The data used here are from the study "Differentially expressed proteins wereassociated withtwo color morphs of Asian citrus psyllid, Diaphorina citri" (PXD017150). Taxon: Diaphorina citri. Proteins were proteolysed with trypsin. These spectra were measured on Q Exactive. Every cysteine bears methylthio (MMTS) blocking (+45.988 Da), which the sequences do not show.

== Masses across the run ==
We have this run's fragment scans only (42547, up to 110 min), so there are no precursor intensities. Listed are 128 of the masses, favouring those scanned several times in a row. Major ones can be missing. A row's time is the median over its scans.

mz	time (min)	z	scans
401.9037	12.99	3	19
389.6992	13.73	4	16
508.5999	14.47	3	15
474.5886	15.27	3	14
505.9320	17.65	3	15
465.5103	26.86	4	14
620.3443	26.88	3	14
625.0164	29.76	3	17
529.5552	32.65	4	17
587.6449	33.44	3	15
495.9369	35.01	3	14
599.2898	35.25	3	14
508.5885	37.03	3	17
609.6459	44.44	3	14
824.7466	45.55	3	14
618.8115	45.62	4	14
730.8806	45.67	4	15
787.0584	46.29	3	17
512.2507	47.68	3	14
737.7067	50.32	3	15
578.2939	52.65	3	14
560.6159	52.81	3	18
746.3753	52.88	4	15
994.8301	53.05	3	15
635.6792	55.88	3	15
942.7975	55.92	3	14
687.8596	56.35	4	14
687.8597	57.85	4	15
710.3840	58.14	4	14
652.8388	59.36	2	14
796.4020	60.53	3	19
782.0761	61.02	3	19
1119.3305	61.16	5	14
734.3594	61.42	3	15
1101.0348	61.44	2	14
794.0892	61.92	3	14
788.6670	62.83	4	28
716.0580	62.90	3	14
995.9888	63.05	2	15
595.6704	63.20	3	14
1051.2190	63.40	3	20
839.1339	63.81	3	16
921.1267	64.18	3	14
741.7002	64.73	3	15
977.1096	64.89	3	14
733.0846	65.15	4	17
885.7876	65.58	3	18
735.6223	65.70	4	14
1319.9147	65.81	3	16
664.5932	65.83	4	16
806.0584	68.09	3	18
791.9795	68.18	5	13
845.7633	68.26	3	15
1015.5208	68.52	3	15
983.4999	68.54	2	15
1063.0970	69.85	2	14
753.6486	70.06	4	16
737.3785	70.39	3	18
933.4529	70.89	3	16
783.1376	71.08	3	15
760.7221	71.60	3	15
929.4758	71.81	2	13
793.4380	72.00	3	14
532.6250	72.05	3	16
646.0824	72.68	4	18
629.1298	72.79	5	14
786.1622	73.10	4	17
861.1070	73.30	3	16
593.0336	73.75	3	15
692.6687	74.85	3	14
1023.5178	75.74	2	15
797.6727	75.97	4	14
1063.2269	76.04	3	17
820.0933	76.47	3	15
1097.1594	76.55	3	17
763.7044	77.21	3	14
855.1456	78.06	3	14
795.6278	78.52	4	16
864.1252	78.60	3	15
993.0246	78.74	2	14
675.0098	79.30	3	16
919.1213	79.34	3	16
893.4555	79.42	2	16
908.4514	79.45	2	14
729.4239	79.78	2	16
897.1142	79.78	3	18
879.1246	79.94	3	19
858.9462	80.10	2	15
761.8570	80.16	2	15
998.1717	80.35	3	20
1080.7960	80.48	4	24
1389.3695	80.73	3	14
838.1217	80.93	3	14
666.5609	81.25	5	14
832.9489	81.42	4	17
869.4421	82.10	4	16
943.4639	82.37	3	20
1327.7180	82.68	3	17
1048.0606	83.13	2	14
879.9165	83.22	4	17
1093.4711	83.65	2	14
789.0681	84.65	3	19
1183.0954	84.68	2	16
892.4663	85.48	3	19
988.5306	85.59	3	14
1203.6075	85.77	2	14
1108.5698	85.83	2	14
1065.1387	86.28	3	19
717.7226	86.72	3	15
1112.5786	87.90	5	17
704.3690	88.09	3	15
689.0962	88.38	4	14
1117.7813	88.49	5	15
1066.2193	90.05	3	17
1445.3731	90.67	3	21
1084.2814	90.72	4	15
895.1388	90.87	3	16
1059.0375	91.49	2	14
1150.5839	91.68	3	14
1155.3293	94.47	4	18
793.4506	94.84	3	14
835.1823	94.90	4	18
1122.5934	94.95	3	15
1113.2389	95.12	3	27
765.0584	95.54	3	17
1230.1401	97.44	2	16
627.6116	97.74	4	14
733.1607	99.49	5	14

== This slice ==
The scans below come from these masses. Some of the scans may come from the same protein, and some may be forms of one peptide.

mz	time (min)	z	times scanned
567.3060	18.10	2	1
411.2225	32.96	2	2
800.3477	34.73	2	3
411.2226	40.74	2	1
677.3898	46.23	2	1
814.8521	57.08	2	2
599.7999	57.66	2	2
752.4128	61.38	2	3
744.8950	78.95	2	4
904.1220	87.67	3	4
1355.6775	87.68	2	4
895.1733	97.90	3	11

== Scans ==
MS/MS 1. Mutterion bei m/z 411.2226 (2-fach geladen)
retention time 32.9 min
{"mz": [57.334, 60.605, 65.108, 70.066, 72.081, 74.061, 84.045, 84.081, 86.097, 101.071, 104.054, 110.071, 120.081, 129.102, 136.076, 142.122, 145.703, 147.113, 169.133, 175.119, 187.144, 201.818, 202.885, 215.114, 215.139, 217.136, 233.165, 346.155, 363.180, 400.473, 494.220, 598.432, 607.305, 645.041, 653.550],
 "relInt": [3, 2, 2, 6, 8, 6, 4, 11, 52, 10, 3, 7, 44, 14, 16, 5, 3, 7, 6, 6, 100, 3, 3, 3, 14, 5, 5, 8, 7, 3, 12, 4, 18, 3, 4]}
Peptide: TILMMGR (uncertain)
Peak labels:
a2 187.14
L/I immonium 86.10
y5 607.31
b2 215.14
y4 494.22
y3-NH3 346.16
y3 363.18
y1 175.12
a1 74.06
y2-NH3 215.11
M immonium 104.05

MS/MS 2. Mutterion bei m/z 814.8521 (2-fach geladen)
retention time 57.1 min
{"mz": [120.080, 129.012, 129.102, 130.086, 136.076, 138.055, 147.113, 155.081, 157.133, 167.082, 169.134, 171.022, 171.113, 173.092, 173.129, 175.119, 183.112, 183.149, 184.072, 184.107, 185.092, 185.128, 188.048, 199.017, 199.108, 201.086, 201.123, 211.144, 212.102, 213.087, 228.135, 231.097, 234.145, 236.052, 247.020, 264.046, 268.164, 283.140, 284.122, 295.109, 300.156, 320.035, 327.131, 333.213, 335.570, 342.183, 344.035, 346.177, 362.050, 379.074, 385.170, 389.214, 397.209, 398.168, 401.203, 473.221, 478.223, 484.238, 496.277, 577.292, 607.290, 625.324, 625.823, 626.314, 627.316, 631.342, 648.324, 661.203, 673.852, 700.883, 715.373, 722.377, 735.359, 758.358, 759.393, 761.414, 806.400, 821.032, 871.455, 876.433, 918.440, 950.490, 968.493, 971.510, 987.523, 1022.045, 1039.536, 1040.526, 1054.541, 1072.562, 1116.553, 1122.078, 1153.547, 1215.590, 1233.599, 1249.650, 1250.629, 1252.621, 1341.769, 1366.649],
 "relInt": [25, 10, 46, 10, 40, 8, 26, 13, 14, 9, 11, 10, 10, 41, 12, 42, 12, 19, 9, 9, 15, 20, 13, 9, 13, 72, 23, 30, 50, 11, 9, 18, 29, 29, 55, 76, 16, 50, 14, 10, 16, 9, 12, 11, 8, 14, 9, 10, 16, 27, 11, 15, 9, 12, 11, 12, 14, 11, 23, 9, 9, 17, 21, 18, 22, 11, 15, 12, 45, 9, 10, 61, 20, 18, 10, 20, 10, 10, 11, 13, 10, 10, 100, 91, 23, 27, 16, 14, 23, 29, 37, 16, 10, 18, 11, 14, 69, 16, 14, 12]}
Peptide: NCDPNAPLMMYVSK (secure)
Peak labels:
y8 968.49
b2 264.05
y11 1250.63
b2-NH3 247.02
internal PNA 283.14
y1-H2O 129.10
Y immonium 136.08
a2 236.05
y2 234.15
b3 379.07
y1 147.11
y4 496.28
y5 627.32
y11 2+ 625.82
internal PLMMYV 735.36
y6 758.36
b3-NH3 362.05
y9 1039.54
internal PLM 342.18
b6 661.20
internal DPNA 398.17
internal DPN 327.13
y11-NH3 1233.60
y3 333.21
y1-NH3 130.09
y8-H2O 950.49
y10 2+ 577.29

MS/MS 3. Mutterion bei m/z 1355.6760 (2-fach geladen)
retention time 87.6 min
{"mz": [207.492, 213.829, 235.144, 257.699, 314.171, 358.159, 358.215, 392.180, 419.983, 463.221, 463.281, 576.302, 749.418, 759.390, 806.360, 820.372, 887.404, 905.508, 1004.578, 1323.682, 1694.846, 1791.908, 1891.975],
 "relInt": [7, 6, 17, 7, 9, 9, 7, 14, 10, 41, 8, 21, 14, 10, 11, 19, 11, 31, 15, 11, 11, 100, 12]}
Peptide: YVEAIEDVPSGNICGLVGVDQFLVK (probable)
Peak labels:
y17 1791.91
b4 463.22
y8 905.51
b5 576.30
b7 820.37
a2 235.14
y9 1004.58
y6 749.42
b3 392.18
y16 1694.85
y12 1323.68
internal IED 358.16
internal EAI 314.17

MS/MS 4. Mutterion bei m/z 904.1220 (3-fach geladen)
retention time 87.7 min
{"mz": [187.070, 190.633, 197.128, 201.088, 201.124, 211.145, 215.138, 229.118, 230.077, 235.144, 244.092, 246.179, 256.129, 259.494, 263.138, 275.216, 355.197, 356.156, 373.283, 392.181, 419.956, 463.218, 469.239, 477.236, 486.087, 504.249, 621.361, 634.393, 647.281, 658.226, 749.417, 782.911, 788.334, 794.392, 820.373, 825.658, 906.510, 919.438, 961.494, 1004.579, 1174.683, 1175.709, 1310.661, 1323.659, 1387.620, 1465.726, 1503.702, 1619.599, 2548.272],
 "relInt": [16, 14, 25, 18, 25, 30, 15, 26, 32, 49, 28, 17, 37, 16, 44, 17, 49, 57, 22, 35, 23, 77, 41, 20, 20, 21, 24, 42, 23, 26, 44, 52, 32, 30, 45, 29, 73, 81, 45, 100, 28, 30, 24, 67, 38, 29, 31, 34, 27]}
Same neutral mass as scan 3, in a different charge state and at about the same time. The peaks in common include that scan's b3, b4, b7, y6, y9 and y12.
Peptide: YVEAIEDVPSGNICGLVGVDQFLVK (probable)
Peak labels:
y9 1004.58
b8 919.44
b4 463.22
y12 1323.66
internal PSGN 356.16
a2 235.14
b7 820.37
b2 263.14
y6 749.42
y5 634.39
internal PSGNI 469.24
b3 392.18
y11 1174.68
y2 246.18

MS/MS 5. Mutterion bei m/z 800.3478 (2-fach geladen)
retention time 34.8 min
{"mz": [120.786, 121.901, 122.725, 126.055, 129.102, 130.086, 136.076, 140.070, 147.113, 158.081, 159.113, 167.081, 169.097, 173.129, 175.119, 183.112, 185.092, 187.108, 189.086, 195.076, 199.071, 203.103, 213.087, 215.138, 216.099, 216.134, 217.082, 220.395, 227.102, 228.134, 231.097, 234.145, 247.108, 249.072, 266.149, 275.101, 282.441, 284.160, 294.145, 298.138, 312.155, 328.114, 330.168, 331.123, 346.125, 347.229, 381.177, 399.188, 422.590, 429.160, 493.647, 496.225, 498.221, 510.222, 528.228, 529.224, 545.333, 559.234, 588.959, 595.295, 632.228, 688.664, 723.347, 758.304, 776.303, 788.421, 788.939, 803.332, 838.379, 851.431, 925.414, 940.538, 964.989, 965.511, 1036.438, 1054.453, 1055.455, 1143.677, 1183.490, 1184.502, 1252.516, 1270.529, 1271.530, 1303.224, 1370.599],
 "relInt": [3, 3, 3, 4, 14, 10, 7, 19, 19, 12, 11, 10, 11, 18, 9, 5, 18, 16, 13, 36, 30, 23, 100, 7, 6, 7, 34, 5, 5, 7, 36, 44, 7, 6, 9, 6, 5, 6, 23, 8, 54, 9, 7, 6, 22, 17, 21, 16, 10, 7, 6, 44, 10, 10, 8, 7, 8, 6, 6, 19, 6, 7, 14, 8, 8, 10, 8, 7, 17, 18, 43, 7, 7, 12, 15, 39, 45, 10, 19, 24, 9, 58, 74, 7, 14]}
Peptide: ETVSEESDQVCLSK (secure)
Peak labels:
b2-H2O 213.09
y11 13C 1271.53
y11 1270.53
b3-H2O 312.16
y9 13C 1055.46
y2 234.15
y4 496.23
y8 925.41
y9 1054.45
b2 231.10
internal SE 217.08
internal SE-H2O 199.07
y10 13C 1184.50
a2 203.10
internal SEE 346.13
y5 595.30
y1 147.11
y10 1183.49
y7 838.38
y3 347.23
internal VS 187.11
b4-H2O 399.19
y9-H2O 1036.44
y1-H2O 129.10
y6 723.35
internal SE-CO 189.09
internal VS-H2O 169.10
internal VS-CO 159.11
y1-NH3 130.09
y11-H2O 1252.52
internal SEE-H2O 328.11
b5-H2O 528.23
internal QV 228.13
y2-H2O 216.13
b3 330.17
internal VC 249.07
internal SDQ 331.12

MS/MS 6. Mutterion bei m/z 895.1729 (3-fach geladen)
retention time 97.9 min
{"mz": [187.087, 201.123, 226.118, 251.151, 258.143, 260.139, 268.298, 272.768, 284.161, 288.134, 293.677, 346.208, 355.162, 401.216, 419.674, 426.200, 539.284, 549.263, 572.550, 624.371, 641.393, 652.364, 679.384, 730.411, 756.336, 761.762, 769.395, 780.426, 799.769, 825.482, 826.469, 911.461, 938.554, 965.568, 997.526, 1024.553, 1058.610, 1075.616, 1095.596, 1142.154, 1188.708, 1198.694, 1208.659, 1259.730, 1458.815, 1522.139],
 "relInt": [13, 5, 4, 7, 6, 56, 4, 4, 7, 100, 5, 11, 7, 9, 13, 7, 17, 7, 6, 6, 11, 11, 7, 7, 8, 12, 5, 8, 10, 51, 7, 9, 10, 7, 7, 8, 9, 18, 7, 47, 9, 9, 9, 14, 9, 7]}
Peptide: TWLPAGEALLQMIAIHLPSPVVAQK (probable)
Peak labels:
b2 288.13
a2 260.14
y8 825.48
y22 2+ 1142.15
y10 1075.62
internal PAGEAL 539.28
y12 1259.73
y22 3+ 761.76
y6 641.39
y3 346.21
y9 938.55
y23 2+ 1198.69
y10-NH3 1058.61
b3 401.22
y11 1188.71
internal PAGE 355.16
internal IH 251.15
internal PAGEA 426.20
internal SPV 284.16
y6-NH3 624.37
y2-NH3 258.14
internal PAG 226.12

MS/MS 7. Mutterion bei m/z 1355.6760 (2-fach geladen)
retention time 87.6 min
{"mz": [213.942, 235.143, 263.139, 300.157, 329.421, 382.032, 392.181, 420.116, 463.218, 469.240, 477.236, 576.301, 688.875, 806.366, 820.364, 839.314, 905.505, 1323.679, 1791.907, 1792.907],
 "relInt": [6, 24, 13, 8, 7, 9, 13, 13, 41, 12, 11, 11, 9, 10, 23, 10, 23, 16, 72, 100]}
Same precursor as scan 3 and at about the same time. The peaks in common include scan 3's b3, b4, b5, b7, y8, y12 and y17.
Peptide: YVEAIEDVPSGNICGLVGVDQFLVK (probable)
Peak labels:
y17 13C 1792.91
y17 1791.91
b4 463.22
a2 235.14
b7 820.36
y8 905.51
y12 1323.68
b2 263.14
b3 392.18
internal PSGNI 469.24
b5 576.30
internal VEA 300.16

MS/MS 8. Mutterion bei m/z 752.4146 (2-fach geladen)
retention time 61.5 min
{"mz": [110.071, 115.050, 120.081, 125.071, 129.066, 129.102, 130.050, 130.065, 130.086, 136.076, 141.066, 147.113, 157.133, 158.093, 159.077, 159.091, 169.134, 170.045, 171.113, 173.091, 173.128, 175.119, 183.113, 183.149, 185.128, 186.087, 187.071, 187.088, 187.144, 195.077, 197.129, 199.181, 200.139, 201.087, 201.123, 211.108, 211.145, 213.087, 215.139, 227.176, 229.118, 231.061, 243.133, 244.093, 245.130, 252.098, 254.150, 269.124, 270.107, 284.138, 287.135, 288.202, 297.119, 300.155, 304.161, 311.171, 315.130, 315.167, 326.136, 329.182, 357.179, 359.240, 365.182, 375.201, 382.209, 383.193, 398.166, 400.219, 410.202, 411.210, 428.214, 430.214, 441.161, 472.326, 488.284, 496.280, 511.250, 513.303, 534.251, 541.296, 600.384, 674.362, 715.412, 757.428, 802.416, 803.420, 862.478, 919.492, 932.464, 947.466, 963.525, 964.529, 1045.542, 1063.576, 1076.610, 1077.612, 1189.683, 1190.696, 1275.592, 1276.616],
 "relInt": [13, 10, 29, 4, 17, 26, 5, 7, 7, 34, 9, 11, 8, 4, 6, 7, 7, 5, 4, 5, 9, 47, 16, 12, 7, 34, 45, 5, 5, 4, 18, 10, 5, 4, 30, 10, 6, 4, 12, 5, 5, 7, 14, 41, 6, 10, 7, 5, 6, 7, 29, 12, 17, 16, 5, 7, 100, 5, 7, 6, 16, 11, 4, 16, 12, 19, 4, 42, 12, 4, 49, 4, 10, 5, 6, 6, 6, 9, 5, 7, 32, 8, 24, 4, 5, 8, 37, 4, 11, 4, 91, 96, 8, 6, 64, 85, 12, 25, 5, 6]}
Peptide: AGGEIITFDQLALR (secure)
Peak labels:
b4 315.13
y8 13C 964.53
y8 963.53
y9 13C 1077.61
y9 1076.61
b5 428.21
y1 175.12
a5 400.22
internal GGE 244.09
y7 862.48
b3 186.09
y5 600.38
a4 287.14
F immonium 120.08
y6 715.41
b4-H2O 297.12
b2 129.07
internal GEI 300.16
internal DQL 357.18
y2 288.20
y10 1189.68
b5-H2O 410.20
y3 359.24
a6 513.30
b6 541.30
y4 472.33
a3 158.09

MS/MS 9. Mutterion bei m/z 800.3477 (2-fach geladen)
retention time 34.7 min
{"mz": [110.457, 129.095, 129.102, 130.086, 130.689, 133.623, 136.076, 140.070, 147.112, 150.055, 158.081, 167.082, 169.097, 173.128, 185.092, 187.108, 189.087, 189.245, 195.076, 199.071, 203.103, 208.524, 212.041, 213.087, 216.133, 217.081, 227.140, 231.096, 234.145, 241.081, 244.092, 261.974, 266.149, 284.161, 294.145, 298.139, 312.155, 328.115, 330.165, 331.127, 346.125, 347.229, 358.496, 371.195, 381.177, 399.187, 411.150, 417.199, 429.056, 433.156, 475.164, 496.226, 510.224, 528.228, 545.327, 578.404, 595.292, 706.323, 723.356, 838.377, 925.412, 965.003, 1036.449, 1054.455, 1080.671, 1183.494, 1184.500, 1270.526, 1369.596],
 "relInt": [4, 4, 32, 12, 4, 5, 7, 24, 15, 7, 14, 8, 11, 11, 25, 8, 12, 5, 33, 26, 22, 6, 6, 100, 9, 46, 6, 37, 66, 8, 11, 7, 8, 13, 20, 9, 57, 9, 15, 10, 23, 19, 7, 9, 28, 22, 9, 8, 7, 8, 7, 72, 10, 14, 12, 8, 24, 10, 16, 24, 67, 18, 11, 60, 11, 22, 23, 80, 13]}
The same precursor as scan 5 and at about the same time. Shared peaks include that scan's y4, y5, y6, y7, y8, y9, y10 and y11.
Peptide: ETVSEESDQVCLSK (secure)
Peak labels:
b2-H2O 213.09
y11 1270.53
y4 496.23
y8 925.41
y2 234.15
y9 1054.46
b3-H2O 312.16
internal SE 217.08
b2 231.10
y1-H2O 129.10
internal SE-H2O 199.07
y7 838.38
y5 595.29
y10 13C 1184.50
internal SEE 346.13
a2 203.10
y10 1183.49
b4-H2O 399.19
y3 347.23
y6 723.36
y1 147.11
b3 330.17
b5-H2O 528.23
y12 1369.60
internal SE-CO 189.09
y1-NH3 130.09
internal VS-H2O 169.10
internal DQ 244.09
y9-H2O 1036.45
internal SDQ 331.13
y6-NH3 706.32
y2-H2O 216.13
internal SEE-H2O 328.12
b4 417.20
internal VS 187.11
internal SEES 433.16

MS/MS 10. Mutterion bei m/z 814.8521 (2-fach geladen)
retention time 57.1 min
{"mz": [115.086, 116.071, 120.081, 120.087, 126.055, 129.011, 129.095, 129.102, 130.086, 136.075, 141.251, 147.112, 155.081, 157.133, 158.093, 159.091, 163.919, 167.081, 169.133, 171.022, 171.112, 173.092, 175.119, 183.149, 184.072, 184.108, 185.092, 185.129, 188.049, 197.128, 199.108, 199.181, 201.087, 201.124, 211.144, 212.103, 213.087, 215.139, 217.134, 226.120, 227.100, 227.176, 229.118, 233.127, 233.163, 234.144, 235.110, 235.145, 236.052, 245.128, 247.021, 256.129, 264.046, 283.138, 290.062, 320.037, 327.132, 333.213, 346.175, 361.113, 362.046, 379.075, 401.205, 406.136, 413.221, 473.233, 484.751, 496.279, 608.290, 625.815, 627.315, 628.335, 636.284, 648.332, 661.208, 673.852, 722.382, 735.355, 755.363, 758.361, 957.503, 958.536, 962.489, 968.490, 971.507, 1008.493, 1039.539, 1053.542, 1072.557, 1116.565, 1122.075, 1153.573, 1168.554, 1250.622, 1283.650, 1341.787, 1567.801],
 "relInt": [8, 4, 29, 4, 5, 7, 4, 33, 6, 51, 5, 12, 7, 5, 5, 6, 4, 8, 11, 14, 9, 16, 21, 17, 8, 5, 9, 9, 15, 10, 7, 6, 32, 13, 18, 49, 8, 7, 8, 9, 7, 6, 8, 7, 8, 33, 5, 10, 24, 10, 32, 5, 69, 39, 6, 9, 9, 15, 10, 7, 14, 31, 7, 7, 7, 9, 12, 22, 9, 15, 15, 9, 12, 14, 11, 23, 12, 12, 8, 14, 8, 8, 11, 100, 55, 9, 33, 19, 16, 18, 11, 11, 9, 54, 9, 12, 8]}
The same precursor as scan 2 and at about the same time. Shared peaks include that scan's y3, y4, y5, y6, y8, y9, y11 and y11 2+.
Peptide: NCDPNAPLMMYVSK (secure)
Peak labels:
y8 968.49
b2 264.05
y11 1250.62
Y immonium 136.08
internal PNA 283.14
y1-H2O 129.10
y2 234.14
y9 1039.54
b2-NH3 247.02
b3 379.08
a2 236.05
y4 496.28
y3 333.21
y11 2+ 625.82
y5 627.32
b3-NH3 362.05
y6 758.36
internal PLMMY 636.28
internal PLMMYV 735.36
y8 2+ 484.75
y1 147.11
y10 1153.57
b6 661.21
internal DPN 327.13
internal APLM 413.22
y1-NH3 130.09

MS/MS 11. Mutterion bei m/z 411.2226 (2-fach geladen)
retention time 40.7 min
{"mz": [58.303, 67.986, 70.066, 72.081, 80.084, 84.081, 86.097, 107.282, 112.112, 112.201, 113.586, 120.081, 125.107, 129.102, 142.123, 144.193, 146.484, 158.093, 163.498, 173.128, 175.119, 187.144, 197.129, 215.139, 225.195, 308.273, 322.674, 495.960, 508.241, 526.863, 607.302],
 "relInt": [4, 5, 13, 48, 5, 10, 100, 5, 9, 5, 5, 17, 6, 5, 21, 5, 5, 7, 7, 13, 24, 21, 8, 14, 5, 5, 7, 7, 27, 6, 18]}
Peptide: LTVCALR (favoured)
Peak labels:
L/I immonium 86.10
V immonium 72.08
y4 508.24
y1 175.12
a2 187.14
y5 607.30
b2 215.14
b2-H2O 197.13
y1-NH3 158.09

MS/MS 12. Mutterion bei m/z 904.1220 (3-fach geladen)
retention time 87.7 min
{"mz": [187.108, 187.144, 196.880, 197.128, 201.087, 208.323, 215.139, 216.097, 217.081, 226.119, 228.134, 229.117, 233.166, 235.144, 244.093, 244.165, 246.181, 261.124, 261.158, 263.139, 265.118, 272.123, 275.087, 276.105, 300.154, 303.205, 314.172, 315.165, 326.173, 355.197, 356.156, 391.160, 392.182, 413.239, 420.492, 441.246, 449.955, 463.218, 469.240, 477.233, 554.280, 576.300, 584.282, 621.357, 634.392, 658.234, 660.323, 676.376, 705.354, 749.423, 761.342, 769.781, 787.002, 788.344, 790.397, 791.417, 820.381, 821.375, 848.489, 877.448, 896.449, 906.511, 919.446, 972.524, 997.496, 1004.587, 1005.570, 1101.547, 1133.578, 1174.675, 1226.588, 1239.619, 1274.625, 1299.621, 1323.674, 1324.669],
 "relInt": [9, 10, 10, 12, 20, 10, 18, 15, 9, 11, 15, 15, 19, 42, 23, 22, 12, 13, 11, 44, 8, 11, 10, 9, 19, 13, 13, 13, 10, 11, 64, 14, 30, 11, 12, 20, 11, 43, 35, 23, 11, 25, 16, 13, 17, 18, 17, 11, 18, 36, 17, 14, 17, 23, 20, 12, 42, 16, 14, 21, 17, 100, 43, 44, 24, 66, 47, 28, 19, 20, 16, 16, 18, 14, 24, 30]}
The same precursor as scan 4 and at about the same time. The peaks in common include that scan's b7, b8, y2, y5, y6, y9, y11 and y12.
Peptide: YVEAIEDVPSGNICGLVGVDQFLVK (secure)
Peak labels:
y9 1004.59
internal PSGN 356.16
b2 263.14
b8 919.45
b4 463.22
a2 235.14
b7 820.38
y6 749.42
internal PSGNI 469.24
y12 13C 1324.67
b3 392.18
b5 576.30
y12 1323.67
y11 1174.68
internal VEA 300.15
b6 705.35
y5 634.39
y17 2+ 896.45
y7 848.49
internal DQF 391.16
internal EAI 314.17
y2 246.18
internal GVD 272.12
internal VEAI 413.24

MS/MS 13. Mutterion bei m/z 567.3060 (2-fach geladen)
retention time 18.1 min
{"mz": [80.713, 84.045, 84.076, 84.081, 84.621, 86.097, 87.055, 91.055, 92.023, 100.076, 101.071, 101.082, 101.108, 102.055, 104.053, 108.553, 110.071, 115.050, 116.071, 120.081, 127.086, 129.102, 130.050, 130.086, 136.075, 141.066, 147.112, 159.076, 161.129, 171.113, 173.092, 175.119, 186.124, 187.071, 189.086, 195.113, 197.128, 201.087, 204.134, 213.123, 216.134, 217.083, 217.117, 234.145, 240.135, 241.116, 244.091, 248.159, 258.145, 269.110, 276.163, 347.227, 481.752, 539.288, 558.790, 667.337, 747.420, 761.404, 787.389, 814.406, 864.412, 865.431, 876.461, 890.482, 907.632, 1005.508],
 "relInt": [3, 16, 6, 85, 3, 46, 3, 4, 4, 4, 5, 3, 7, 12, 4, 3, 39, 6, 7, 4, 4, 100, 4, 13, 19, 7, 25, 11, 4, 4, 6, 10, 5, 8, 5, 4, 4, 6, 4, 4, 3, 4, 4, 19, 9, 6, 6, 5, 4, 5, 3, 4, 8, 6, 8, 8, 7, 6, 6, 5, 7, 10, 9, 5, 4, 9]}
Peptide: KEEAESLLSK (secure)
Peak labels:
y1-H2O 129.10
K-NH3 immonium 84.08
L/I immonium 86.10
y1 147.11
y2 234.15
E-H2O immonium 84.05
y1-NH3 130.09
E immonium 102.06
y8 876.46
y9 1005.51
b2-H2O 240.14
precursor-NH3 2+ 558.79
y7 747.42
a1 101.11
b7 787.39
b2-NH3 241.12
y2-NH3 217.12
y3 347.23
b2 258.15
y2-H2O 216.13

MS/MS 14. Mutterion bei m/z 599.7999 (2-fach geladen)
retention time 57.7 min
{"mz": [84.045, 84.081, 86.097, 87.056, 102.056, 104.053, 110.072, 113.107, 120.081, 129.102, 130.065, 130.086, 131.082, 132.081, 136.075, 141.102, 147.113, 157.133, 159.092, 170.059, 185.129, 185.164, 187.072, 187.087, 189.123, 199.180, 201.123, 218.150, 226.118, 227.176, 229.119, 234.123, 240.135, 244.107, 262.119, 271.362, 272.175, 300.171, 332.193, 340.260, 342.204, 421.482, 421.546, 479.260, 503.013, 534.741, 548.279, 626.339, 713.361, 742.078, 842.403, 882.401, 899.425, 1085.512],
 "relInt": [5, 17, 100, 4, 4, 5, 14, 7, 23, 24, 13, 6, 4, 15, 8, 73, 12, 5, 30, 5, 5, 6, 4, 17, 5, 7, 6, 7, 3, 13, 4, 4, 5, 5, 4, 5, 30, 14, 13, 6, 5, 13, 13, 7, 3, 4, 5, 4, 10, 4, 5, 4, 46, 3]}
Peptide: LWGESFFNAK (secure)
Peak labels:
L/I immonium 86.10
y8 899.43
W immonium 159.09
a2 272.18
y1-H2O 129.10
F immonium 120.08
K-NH3 immonium 84.08
b2 300.17
y3 332.19
y1 147.11
y6 713.36
y2 218.15
y4 479.26
y1-NH3 130.09
y2-NH3 201.12
E-H2O immonium 84.05
y7 842.40
internal WG 244.11
E immonium 102.06
y8-NH3 882.40
N immonium 87.06
internal FN 262.12
y9-NH3 2+ 534.74
internal FN-CO 234.12
internal GE 187.07
y9 1085.51

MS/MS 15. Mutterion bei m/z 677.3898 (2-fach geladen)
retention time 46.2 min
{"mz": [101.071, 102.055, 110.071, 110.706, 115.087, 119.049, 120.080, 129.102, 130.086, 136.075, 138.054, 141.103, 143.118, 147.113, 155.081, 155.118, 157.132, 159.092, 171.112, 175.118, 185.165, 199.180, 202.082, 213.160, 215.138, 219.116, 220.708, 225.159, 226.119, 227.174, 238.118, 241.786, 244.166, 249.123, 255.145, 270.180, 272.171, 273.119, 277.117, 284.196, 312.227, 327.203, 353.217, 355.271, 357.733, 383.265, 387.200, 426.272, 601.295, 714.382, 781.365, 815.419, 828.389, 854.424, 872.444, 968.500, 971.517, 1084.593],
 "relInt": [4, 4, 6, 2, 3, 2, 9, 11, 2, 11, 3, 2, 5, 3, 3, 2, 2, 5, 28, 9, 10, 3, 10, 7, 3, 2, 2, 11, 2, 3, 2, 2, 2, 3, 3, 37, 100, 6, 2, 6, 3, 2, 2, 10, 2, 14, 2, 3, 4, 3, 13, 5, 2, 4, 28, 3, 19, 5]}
Peptide: VAVIVGTIVDDPR (secure)
Peak labels:
y2 272.17
b3 270.18
y8 872.44
b2 171.11
y9 971.52
b4 383.27
a4 355.27
internal VI-CO 185.17
y1 175.12
internal VI 213.16
internal AVI 284.20
y7 815.42
a2 143.12
y10 1084.59
y5 601.30
y8-H2O 854.42
y2-NH3 255.15
y6 714.38
internal VIV 312.23
internal TI 215.14
y3 387.20

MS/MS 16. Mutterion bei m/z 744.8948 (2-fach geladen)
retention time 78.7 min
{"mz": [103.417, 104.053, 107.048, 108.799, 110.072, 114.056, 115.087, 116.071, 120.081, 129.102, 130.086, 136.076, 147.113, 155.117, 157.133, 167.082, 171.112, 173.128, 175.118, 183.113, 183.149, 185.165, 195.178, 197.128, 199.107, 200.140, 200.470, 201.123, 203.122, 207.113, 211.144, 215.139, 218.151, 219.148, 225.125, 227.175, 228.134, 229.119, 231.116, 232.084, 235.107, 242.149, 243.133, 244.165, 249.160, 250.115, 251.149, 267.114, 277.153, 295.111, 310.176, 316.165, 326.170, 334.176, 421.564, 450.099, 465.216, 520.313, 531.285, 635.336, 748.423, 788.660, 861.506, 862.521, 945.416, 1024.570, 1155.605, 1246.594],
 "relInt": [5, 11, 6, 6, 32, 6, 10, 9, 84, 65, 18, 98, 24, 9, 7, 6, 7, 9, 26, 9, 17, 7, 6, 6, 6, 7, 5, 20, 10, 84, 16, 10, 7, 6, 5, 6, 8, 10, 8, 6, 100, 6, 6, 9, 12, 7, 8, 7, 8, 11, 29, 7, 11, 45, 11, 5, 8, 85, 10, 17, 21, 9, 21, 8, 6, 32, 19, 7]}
Peptide: SFVMYILDPIYK (secure)
Peak labels:
b2 235.11
Y immonium 136.08
y4 520.31
F immonium 120.08
a2 207.11
y1-H2O 129.10
b3 334.18
y8 1024.57
y2 310.18
y1 147.11
y7 861.51
y6 748.42
internal LD-CO 201.12
y9 1155.61
y1-NH3 130.09
internal PI-CO 183.15
y5 635.34
internal PI 211.14
internal YI-CO 249.16
internal MY 295.11
internal LDP 326.17
M immonium 104.05
internal VM-CO 203.12
internal LD 229.12
internal YI 277.15
b4 465.22
internal VM 231.12
internal MY-CO 267.11
b3-H2O 316.17
internal IL 227.18

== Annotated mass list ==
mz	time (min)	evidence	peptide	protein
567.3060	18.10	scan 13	KEEAESLLSK	Translation elongation factor 2 (A0A1S3DI48)
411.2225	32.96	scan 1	TILMMGR (uncertain)	Translation elongation factor 2 (A0A1S3DI48), if the peptide is right
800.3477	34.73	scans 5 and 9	ETVSEESDQVCLSK	Translation elongation factor 2 (A0A1S3DI48)
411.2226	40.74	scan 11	LTVCALR (uncertain)	RpL18, if the peptide is right
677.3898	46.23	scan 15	VAVIVGTIVDDPR	RpL18
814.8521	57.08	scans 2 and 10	NCDPNAPLMMYVSK	Translation elongation factor 2 (A0A1S3DI48)
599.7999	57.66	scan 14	LWGESFFNAK	Translation elongation factor 2 (A0A1S3DI48)
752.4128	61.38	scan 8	AGGEIITFDQLALR	RpL18
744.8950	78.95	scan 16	SFVMYILDPIYK	Translation elongation factor 2 (A0A1S3DI48)
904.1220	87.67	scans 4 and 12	YVEAIEDVPSGNICGLVGVDQFLVK	Translation elongation factor 2 (A0A1S3DI48)
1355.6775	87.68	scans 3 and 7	YVEAIEDVPSGNICGLVGVDQFLVK	Translation elongation factor 2 (A0A1S3DI48)
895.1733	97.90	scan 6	TWLPAGEALLQMIAIHLPSPVVAQK	Translation elongation factor 2 (A0A1S3DI48)

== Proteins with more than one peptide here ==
- Scans 2, 3, 4, 5, 6, 7, 9, 10, 12, 13, 14 and 16: 7 peptides of Translation elongation factor 2 (LOC103518196, A0A1S3DI48). These scans cover residues 245-254, 269-280, 290-299, 323-347, 368-381, 438-462 and 562-575 of its 839 residues. Scan 1 may belong here too.
- Scans 8 and 15: 2 peptides of Large ribosomal subunit protein eL18 (RpL18, Q0PXY6). These scans cover residues 79-91 and 116-129 of its 188 residues. Scan 11 may belong here too.